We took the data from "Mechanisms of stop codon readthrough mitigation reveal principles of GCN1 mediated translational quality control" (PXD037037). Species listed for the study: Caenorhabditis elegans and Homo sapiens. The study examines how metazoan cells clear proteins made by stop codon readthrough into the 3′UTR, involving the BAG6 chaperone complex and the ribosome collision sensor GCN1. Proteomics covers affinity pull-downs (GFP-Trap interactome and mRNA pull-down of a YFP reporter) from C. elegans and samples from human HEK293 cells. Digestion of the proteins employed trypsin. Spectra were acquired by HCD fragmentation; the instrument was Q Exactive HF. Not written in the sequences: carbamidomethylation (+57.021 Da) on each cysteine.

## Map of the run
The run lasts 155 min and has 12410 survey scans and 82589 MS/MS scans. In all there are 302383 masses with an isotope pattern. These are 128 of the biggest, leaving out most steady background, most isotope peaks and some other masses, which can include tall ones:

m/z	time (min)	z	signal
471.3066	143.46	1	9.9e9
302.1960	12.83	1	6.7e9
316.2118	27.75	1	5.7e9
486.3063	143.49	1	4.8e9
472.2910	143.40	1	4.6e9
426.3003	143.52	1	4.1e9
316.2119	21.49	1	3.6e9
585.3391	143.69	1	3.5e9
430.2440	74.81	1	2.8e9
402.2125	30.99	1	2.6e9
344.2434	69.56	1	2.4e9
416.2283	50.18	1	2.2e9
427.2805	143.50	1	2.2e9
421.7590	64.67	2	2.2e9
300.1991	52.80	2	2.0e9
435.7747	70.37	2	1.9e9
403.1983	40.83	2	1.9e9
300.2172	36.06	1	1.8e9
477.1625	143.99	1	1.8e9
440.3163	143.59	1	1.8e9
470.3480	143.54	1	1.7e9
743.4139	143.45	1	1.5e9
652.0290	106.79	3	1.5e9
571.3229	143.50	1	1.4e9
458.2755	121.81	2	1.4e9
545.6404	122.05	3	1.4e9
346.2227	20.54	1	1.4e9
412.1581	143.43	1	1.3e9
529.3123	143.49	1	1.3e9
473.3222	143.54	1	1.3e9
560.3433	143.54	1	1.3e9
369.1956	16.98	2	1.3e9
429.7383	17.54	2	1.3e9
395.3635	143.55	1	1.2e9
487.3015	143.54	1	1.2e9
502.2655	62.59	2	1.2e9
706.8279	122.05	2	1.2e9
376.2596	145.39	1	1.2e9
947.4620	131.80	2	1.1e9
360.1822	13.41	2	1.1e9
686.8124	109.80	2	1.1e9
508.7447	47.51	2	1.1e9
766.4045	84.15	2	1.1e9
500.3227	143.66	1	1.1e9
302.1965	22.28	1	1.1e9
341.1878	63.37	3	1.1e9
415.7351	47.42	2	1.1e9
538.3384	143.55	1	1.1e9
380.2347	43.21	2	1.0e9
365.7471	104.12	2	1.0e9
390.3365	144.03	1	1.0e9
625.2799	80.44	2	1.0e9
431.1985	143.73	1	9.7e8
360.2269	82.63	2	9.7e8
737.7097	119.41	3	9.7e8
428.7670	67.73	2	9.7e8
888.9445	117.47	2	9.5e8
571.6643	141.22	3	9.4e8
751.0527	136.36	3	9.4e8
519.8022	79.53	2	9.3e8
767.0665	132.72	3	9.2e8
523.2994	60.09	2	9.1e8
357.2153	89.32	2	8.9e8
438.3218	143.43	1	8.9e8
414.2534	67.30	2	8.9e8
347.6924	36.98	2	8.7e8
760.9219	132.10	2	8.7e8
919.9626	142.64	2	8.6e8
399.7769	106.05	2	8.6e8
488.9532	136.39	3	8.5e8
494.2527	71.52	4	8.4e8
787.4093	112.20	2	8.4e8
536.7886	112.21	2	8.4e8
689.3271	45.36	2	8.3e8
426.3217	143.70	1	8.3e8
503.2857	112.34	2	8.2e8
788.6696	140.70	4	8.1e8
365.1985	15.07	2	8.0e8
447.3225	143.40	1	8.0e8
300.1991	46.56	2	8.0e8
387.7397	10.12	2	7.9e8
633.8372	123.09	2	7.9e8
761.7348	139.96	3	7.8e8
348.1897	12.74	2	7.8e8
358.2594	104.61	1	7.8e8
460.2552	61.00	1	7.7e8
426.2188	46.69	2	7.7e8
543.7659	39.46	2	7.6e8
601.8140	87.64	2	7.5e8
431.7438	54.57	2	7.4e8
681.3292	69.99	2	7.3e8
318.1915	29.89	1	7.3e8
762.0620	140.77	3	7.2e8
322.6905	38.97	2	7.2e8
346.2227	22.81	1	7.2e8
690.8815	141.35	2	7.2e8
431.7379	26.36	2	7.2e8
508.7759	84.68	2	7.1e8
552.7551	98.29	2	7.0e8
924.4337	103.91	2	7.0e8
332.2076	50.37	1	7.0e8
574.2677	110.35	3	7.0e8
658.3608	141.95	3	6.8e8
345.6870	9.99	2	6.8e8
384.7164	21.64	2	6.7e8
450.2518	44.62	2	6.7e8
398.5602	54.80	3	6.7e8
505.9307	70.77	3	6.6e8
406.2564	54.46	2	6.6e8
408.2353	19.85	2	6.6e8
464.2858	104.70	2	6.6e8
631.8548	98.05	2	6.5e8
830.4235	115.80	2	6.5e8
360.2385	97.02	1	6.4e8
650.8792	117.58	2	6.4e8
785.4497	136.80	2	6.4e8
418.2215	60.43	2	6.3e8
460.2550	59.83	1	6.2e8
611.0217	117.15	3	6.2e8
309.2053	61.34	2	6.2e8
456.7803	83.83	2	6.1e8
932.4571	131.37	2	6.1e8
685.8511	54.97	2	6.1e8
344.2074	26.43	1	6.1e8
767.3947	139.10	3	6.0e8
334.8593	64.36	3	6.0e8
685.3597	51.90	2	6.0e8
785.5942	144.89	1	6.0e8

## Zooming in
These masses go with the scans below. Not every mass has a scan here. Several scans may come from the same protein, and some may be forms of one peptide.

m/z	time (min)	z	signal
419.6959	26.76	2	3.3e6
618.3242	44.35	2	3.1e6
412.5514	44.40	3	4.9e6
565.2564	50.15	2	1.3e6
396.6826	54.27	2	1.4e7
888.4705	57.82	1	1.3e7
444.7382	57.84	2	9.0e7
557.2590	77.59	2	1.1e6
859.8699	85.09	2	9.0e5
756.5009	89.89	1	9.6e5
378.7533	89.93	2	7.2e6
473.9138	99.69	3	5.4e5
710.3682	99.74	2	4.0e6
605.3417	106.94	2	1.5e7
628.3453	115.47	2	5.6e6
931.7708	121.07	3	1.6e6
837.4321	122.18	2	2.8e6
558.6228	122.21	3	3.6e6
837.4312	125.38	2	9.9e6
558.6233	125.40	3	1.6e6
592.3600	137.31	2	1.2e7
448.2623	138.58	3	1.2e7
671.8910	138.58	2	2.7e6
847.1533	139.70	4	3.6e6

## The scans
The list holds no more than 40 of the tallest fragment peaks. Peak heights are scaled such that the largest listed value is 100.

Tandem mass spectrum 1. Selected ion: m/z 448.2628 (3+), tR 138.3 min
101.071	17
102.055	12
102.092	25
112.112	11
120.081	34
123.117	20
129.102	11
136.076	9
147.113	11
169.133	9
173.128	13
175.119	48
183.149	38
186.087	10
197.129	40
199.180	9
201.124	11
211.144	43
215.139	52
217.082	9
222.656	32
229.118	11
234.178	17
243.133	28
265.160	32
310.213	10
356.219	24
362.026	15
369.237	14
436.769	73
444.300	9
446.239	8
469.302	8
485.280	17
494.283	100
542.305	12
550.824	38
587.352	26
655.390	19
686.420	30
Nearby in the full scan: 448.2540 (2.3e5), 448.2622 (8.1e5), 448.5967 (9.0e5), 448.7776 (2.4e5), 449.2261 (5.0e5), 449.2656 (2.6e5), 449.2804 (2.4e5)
Proposed peptides:
1. ELIDTVLDRIR | firm, 99%
Peaks accounted for: 175.119 (y1), 444.300 (y3), 222.656 (y3++), 436.769 (y7++), 494.283 (y8++), 550.824 (y9++), 243.133 (b2), 356.219 (b3), 542.305 (y4-NH3), 655.390 (y5-NH3), 485.280 (y8-H2O++), 102.055 (a1), 215.139 (a2), 173.128 (internal TV-CO), 201.124 (internal TV), 217.082 (internal DT), 229.118 (internal ID)

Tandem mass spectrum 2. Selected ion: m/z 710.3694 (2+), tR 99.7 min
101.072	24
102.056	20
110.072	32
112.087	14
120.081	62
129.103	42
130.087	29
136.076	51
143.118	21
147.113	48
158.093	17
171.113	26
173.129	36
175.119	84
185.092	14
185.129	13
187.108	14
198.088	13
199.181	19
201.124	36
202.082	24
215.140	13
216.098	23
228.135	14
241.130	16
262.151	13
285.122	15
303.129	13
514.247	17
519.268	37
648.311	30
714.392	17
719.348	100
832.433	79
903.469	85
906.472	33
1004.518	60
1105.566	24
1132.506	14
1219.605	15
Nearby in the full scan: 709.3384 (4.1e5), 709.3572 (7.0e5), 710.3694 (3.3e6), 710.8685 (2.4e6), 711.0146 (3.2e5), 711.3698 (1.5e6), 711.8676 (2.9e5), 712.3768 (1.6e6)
Proposed peptides:
1. LSNTTAIAEAWSR | firm, 99%
Peaks accounted for: 175.119 (y1), 262.151 (y2), 519.268 (y4), 648.311 (y5), 719.348 (y6), 832.433 (y7), 903.469 (y8), 1004.518 (y9), 1105.566 (y10), 1219.605 (y11), 201.124 (b2), 158.093 (y1-NH3), 173.129 (a2), 185.129 (internal AI), 198.088 (internal NT-H2O), 202.082 (internal SN), 216.098 (internal NT), 285.122 (internal SNT-H2O), 303.129 (internal SNT), 102.056 (imm. E), 112.087 (imm. R-NH3)

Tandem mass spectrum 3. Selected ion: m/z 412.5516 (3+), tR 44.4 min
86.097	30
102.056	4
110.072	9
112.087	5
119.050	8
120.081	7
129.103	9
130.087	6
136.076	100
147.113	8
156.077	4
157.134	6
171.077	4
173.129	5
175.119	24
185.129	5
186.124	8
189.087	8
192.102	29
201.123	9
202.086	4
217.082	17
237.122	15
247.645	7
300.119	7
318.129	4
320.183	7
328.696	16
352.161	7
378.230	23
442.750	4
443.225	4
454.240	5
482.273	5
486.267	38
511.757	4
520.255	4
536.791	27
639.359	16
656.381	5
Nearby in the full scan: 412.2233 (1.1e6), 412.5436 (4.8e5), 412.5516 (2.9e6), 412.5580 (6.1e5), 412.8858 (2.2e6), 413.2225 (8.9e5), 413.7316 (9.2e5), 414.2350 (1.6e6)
Proposed peptides:
1. YTSEVPLRDR | firm, 99%
Peaks accounted for: 175.119 (y1), 656.381 (y5), 328.696 (y5++), 378.230 (y6++), 442.750 (y7++), 486.267 (y8++), 536.791 (y9++), 639.359 (y5-NH3), 320.183 (y5-NH3++), 237.122 (a2), 171.077 (internal TS-H2O), 189.087 (internal TS), 217.082 (internal SE), 300.119 (internal TSE-H2O), 318.129 (internal TSE), 482.273 (internal PLRD), 86.097 (imm. L/I), 102.056 (imm. E), 112.087 (imm. R-NH3), 136.076 (imm. Y)

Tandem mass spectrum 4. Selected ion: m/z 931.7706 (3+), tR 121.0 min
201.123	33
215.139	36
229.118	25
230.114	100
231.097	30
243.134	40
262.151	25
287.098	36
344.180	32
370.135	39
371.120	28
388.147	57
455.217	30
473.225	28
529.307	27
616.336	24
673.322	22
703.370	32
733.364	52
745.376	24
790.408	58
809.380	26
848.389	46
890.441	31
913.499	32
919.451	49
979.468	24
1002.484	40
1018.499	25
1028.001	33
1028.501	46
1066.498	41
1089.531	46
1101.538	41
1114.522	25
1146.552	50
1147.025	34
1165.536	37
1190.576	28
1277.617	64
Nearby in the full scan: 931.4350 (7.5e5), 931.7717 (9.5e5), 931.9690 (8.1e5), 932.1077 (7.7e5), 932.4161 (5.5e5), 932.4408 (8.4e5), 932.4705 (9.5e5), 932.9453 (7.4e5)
Proposed peptides:
1. NGDTITTVEEHTETVVM(ox)ESSSGPISR selected as M+1 | good, 90%
Peaks accounted for: 262.151 (y2), 529.307 (y5), 616.336 (y6), 703.370 (y7), 790.408 (y8), 919.451 (y9), 1066.498 (y10), 1165.536 (y11), 1146.552 (y21++), 287.098 (b3), 388.147 (b4), 1002.484 (y10-CH4SO), 370.135 (b4-H2O), 371.120 (b4-NH3)

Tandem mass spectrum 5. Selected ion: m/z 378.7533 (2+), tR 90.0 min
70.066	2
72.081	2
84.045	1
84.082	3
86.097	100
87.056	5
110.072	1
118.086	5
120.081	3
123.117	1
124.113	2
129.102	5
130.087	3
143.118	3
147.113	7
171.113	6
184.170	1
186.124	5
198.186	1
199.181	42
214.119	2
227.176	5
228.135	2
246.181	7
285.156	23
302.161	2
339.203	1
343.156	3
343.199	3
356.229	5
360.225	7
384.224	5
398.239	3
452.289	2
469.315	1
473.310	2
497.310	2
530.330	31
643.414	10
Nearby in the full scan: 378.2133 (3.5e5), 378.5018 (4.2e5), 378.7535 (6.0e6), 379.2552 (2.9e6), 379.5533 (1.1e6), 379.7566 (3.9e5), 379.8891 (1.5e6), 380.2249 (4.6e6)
Proposed peptides:
1. LLGLNVK | firm, 99%
Peaks accounted for: 147.113 (y1), 246.181 (y2), 360.225 (y3), 473.310 (y4), 530.330 (y5), 643.414 (y6), 227.176 (b2), 129.102 (y1-H2O), 130.087 (y1-NH3), 343.199 (y3-NH3), 199.181 (a2), 143.118 (internal LG-CO), 171.113 (internal LG), 186.124 (internal NV-CO), 214.119 (internal NV), 228.135 (internal LN), 285.156 (internal GLN), 384.224 (internal GLNV), 398.239 (internal LGLN), 72.081 (imm. V), 84.082 (imm. K-NH3), 86.097 (imm. L/I), 87.056 (imm. N)

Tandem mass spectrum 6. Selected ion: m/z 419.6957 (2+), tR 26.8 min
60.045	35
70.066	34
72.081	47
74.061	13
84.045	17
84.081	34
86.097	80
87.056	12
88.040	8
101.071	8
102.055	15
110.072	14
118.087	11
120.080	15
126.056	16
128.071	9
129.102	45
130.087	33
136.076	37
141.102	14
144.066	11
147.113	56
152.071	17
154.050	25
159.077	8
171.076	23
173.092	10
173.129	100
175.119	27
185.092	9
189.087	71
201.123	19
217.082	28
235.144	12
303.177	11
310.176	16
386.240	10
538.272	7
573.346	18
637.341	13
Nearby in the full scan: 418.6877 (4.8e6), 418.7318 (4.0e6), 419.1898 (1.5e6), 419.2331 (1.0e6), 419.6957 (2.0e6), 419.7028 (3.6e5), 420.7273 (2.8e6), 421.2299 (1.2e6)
Proposed peptides: unknown

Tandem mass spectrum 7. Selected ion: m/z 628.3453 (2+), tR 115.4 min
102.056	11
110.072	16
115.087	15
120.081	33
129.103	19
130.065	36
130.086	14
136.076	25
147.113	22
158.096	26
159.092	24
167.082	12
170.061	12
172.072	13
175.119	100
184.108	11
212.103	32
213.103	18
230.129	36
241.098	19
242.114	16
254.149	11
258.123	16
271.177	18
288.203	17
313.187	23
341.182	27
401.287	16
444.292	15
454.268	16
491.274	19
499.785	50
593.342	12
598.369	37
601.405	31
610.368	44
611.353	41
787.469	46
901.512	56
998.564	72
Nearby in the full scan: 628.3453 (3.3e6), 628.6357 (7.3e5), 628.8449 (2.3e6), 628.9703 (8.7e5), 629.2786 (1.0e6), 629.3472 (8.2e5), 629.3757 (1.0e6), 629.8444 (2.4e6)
Proposed peptides:
1. WAPNGESILLR | firm, 99%
Peaks accounted for: 175.119 (y1), 288.203 (y2), 401.287 (y3), 601.405 (y5), 787.469 (y7), 901.512 (y8), 998.564 (y9), 499.785 (y9++), 258.123 (b2), 271.177 (y2-NH3), 491.274 (y9-NH3++), 230.129 (a2), 172.072 (internal NG), 184.108 (internal PN-CO), 212.103 (internal PN), 102.056 (imm. E), 159.092 (imm. W)

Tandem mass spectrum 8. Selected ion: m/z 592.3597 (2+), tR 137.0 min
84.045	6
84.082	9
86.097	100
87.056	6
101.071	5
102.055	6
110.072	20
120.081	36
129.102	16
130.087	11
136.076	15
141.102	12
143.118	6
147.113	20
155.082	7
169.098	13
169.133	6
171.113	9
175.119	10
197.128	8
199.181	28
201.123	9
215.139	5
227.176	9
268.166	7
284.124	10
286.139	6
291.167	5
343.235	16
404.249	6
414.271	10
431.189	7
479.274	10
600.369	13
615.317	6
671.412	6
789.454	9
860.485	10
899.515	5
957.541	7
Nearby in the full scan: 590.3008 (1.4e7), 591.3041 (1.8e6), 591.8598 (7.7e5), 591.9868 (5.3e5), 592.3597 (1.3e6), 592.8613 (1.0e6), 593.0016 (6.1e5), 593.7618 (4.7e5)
Proposed peptides:
1. LIPADFIAPVK | firm, 99%
Peaks accounted for: 147.113 (y1), 343.235 (y3), 414.271 (y4), 789.454 (y7), 860.485 (y8), 957.541 (y9), 479.274 (y9++), 227.176 (b2), 129.102 (y1-H2O), 130.087 (y1-NH3), 199.181 (a2), 141.102 (internal PA-CO), 169.098 (internal PA), 169.133 (internal PV-CO), 197.128 (internal PV), 268.166 (internal APV), 284.124 (internal PAD), 431.189 (internal PADF), 615.317 (internal PADFIA), 84.082 (imm. K-NH3), 86.097 (imm. L/I), 120.081 (imm. F)

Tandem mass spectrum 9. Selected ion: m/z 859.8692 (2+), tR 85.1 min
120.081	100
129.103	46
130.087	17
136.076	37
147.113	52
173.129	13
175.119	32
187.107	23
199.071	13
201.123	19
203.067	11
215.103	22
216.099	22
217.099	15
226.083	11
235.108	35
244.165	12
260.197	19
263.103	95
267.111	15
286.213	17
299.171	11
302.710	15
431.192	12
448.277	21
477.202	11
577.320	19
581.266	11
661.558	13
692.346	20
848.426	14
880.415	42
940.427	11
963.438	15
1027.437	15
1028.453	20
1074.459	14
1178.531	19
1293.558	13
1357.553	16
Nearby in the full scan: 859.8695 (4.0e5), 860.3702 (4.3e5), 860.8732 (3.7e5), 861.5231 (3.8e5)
Proposed peptides:
1. FDVDSQM(ox)GMDESTLK | firm, 99%
Peaks accounted for: 147.113 (y1), 260.197 (y2), 448.277 (y4), 577.320 (y5), 692.346 (y6), 880.415 (y8), 1027.437 (y9), 1357.553 (y12), 263.103 (b2), 477.202 (b4), 129.103 (y1-H2O), 130.087 (y1-NH3), 1178.531 (y11-CH4SO), 1293.558 (y12-CH4SO), 235.108 (a2), 187.107 (internal DV-CO), 203.067 (internal DS), 215.103 (internal DV), 216.099 (internal SQ), 120.081 (imm. F)

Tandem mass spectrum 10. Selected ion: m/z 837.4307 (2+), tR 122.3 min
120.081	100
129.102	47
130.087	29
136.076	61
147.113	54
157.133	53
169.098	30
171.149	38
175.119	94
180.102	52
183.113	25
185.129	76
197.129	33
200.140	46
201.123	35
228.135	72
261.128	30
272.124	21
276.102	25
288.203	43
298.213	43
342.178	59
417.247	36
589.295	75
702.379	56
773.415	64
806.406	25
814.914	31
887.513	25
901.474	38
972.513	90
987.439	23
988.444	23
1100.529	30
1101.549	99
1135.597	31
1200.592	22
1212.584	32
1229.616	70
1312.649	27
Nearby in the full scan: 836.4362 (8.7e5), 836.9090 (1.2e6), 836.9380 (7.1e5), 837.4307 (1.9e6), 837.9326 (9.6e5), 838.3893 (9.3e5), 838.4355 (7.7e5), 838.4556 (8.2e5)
Proposed peptides:
1. AILM(ox)QEAQALGDEIR | firm, 99%
Peaks accounted for: 175.119 (y1), 288.203 (y2), 417.247 (y3), 589.295 (y5), 702.379 (y6), 773.415 (y7), 901.474 (y8), 972.513 (y9), 1101.549 (y10), 1229.616 (y11), 185.129 (b2), 298.213 (b3), 1212.584 (y11-NH3), 1312.649 (y12-CH4SO), 157.133 (a2), 261.128 (internal LM(ox)), 276.102 (internal M(ox)Q)

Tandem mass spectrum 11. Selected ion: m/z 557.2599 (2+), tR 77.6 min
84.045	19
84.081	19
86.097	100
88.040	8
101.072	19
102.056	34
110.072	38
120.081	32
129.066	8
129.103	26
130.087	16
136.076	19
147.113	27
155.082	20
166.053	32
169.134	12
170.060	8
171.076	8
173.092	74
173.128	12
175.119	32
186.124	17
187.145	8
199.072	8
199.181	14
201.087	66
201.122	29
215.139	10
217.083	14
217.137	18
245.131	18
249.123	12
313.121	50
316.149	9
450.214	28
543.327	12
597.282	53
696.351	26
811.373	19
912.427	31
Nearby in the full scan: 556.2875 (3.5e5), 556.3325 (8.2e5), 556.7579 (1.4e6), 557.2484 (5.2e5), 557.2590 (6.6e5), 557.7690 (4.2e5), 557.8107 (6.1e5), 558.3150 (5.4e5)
Proposed peptides:
1. AETDVFSGMR selected as M+1 | firm, 99%
Peaks accounted for: 175.119 (y1), 450.214 (y4), 597.282 (y5), 696.351 (y6), 811.373 (y7), 912.427 (y8), 201.087 (b2), 173.092 (a2), 316.149 (internal TDV), 84.045 (imm. E-H2O), 88.040 (imm. D), 102.056 (imm. E), 120.081 (imm. F)

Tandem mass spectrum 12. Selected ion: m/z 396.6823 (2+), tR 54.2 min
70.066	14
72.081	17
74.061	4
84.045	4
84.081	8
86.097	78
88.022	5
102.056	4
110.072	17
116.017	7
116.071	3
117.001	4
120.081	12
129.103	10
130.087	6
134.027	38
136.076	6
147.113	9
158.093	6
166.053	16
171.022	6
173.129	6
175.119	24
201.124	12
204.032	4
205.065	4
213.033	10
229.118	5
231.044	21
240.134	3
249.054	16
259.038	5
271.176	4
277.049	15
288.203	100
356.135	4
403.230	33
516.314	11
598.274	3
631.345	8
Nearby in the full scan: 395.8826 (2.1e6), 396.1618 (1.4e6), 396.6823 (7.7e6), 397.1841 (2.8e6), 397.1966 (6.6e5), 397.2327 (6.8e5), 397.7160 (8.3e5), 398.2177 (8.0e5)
Proposed peptides: unidentified

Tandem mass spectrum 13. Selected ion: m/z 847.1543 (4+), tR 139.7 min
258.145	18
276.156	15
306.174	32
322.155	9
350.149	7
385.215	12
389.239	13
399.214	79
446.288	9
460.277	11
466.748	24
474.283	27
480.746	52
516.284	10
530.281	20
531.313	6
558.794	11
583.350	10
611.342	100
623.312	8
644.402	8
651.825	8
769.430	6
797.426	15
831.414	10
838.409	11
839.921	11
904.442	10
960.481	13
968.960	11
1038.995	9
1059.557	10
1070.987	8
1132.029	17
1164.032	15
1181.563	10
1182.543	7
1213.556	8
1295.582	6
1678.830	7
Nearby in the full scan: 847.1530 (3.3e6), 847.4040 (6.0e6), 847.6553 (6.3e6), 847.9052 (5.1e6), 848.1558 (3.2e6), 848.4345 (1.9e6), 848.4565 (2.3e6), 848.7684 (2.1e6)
Proposed peptides:
1. RAFVHWYVGEGM(ox)EEGEFTEAREDLAALEK | firm, 99%
Peaks accounted for: 276.156 (y2), 389.239 (y3), 460.277 (y4), 531.313 (y5), 644.402 (y6), 1678.830 (y15), 839.921 (y15++), 904.442 (y16++), 968.960 (y17++), 1070.987 (y19++), 1164.032 (y21++), 1213.556 (y22++), 474.283 (b4), 611.342 (b5), 306.174 (b5++), 797.426 (b6), 399.214 (b6++), 960.481 (b7), 480.746 (b7++), 1059.557 (b8), 530.281 (b8++), 558.794 (b9++), 623.312 (b10++), 651.825 (b11++), 258.145 (y2-H2O), 831.414 (y15-NH3++), 1038.995 (y19-CH4SO++), 1132.029 (y21-CH4SO++), 1181.563 (y22-CH4SO++), 446.288 (a4), 583.350 (a5), 769.430 (a6), 322.155 (internal WY-CO), 350.149 (internal WY)

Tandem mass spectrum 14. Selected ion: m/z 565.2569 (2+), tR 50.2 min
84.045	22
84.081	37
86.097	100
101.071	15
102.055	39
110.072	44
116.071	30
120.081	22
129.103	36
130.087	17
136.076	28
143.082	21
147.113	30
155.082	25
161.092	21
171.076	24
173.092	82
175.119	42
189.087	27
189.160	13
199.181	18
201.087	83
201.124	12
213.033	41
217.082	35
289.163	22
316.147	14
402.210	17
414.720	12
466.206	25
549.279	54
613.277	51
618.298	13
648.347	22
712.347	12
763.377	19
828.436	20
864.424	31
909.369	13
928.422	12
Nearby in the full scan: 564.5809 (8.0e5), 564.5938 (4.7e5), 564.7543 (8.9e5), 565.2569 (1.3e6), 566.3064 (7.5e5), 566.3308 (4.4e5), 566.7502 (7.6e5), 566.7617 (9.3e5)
Proposed peptides:
1. AETDVFSGM(ox)R selected as M+1 | firm, 99%
Peaks accounted for: 175.119 (y1), 466.206 (y4), 613.277 (y5), 712.347 (y6), 928.422 (y8), 201.087 (b2), 402.210 (y4-CH4SO), 549.279 (y5-CH4SO), 648.347 (y6-CH4SO), 763.377 (y7-CH4SO), 864.424 (y8-CH4SO), 173.092 (a2), 84.045 (imm. E-H2O), 102.055 (imm. E), 120.081 (imm. F)

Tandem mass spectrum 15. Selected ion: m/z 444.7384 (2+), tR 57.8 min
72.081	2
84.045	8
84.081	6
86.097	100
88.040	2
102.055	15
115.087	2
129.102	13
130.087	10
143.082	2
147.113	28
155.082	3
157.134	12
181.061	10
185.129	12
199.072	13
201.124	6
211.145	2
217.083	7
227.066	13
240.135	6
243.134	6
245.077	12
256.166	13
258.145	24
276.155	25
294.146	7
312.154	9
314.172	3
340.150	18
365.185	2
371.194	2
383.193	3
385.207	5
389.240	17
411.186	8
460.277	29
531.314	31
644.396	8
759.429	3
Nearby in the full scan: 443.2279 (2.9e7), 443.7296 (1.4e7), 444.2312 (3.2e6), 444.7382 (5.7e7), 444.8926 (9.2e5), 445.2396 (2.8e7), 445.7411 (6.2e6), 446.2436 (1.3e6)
Relative to scan 13, this peptide measures about 2497.13 Da lighter. Recurring here: scan 13's y2, y3, y4, y5 and y6.
Proposed peptides:
1. EDLAALEK | firm, 99%
Peaks accounted for: 147.113 (y1), 276.155 (y2), 389.240 (y3), 460.277 (y4), 531.314 (y5), 644.396 (y6), 759.429 (y7), 245.077 (b2), 129.102 (y1-H2O), 130.087 (y1-NH3), 258.145 (y2-H2O), 227.066 (b2-H2O), 340.150 (b3-H2O), 411.186 (b4-H2O), 102.055 (a1), 217.083 (a2), 115.087 (internal AA-CO), 143.082 (internal AA), 157.134 (internal LA-CO), 185.129 (internal LA), 243.134 (internal LE), 256.166 (internal LAA), 314.172 (internal ALE), 371.194 (internal DLAA), 385.207 (internal AALE), 84.045 (imm. E-H2O), 84.081 (imm. K-NH3), 86.097 (imm. L/I), 88.040 (imm. D)

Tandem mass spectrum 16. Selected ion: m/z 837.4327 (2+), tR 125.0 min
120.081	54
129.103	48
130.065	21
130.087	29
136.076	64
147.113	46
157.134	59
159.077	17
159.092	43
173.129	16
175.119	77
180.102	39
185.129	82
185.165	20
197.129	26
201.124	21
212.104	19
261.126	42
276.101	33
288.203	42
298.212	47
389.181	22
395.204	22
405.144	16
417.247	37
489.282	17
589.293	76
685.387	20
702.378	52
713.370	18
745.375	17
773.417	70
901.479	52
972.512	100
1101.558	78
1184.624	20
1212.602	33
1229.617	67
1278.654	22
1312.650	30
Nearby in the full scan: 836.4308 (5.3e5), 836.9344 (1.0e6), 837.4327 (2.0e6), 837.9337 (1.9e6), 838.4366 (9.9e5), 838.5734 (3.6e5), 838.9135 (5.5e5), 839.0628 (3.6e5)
Same precursor as scan 10, but 3 min later. Recurring here: scan 10's y3, y5, y6, y7, y8, y9, y10 and y11.
Proposed peptides:
1. AILM(ox)QEAQALGDEIR | firm, 99%
Peaks accounted for: 175.119 (y1), 288.203 (y2), 417.247 (y3), 589.293 (y5), 702.378 (y6), 773.417 (y7), 901.479 (y8), 972.512 (y9), 1101.558 (y10), 1229.617 (y11), 745.375 (y13++), 185.129 (b2), 298.212 (b3), 1312.650 (y12-CH4SO), 713.370 (y13-CH4SO++), 157.134 (a2), 261.126 (internal LM(ox)), 276.101 (internal M(ox)Q), 405.144 (internal M(ox)QE)

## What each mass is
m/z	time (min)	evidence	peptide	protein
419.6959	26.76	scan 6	unknown	-
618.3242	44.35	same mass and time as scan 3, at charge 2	YTSEVPLRDR	cdl-1
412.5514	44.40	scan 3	YTSEVPLRDR	cdl-1
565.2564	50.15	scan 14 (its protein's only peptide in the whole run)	AETDVFSGM(ox)R selected as M+1	wrt-10 (rests on one peptide)
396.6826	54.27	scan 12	unknown	-
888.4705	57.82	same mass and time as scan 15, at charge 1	EDLAALEK	tba-2 (or a close relative)
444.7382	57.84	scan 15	EDLAALEK	tba-2 (or a close relative)
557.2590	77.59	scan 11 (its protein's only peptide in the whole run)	AETDVFSGMR selected as M+1	wrt-10 (rests on one peptide)
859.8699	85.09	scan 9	FDVDSQM(ox)GMDESTLK	cdl-1
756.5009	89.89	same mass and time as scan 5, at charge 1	LLGLNVK	F54D1.6
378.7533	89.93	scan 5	LLGLNVK	F54D1.6
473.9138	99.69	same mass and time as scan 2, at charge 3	LSNTTAIAEAWSR	tba-2
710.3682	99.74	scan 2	LSNTTAIAEAWSR	tba-2
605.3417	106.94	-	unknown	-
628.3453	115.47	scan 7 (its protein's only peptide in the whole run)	WAPNGESILLR	wrt-10 (rests on one peptide)
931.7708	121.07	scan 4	NGDTITTVEEHTETVVM(ox)ESSSGPISR selected as M+1	cdl-1
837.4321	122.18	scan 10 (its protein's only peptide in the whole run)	AILM(ox)QEAQALGDEIR	hars-1 (rests on one peptide)
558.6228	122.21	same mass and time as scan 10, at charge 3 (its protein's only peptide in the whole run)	AILM(ox)QEAQALGDEIR	hars-1 (rests on one peptide)
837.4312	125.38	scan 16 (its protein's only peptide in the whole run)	AILM(ox)QEAQALGDEIR	hars-1 (rests on one peptide)
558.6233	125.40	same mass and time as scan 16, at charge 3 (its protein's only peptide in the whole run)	AILM(ox)QEAQALGDEIR	hars-1 (rests on one peptide)
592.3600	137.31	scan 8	LIPADFIAPVK	gpi-1
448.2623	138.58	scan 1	ELIDTVLDRIR	tba-2
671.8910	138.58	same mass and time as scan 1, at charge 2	ELIDTVLDRIR	tba-2
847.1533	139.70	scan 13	RAFVHWYVGEGM(ox)EEGEFTEAREDLAALEK	tba-2

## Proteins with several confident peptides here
- Scans 1, 2, 13 and 15: 4 peptides of Tubulin alpha-2 chain (tba-2, P34690). These scans cover residues 111-121, 376-388 and 400-428 of its 448 residues. 1 of the peptides could also come from a close relative.
- Scans 3, 4 and 9: 3 peptides of Histone RNA hairpin-binding protein (cdl-1, Q09599). These scans cover residues 117-142, 231-240 and 334-348 of its 367 residues.
- Scans 7, 11 and 14: 2 peptides of WaRThog (Hedgehog-like family) (wrt-10, Q09635). These scans cover residues 70-90 of its 258 residues.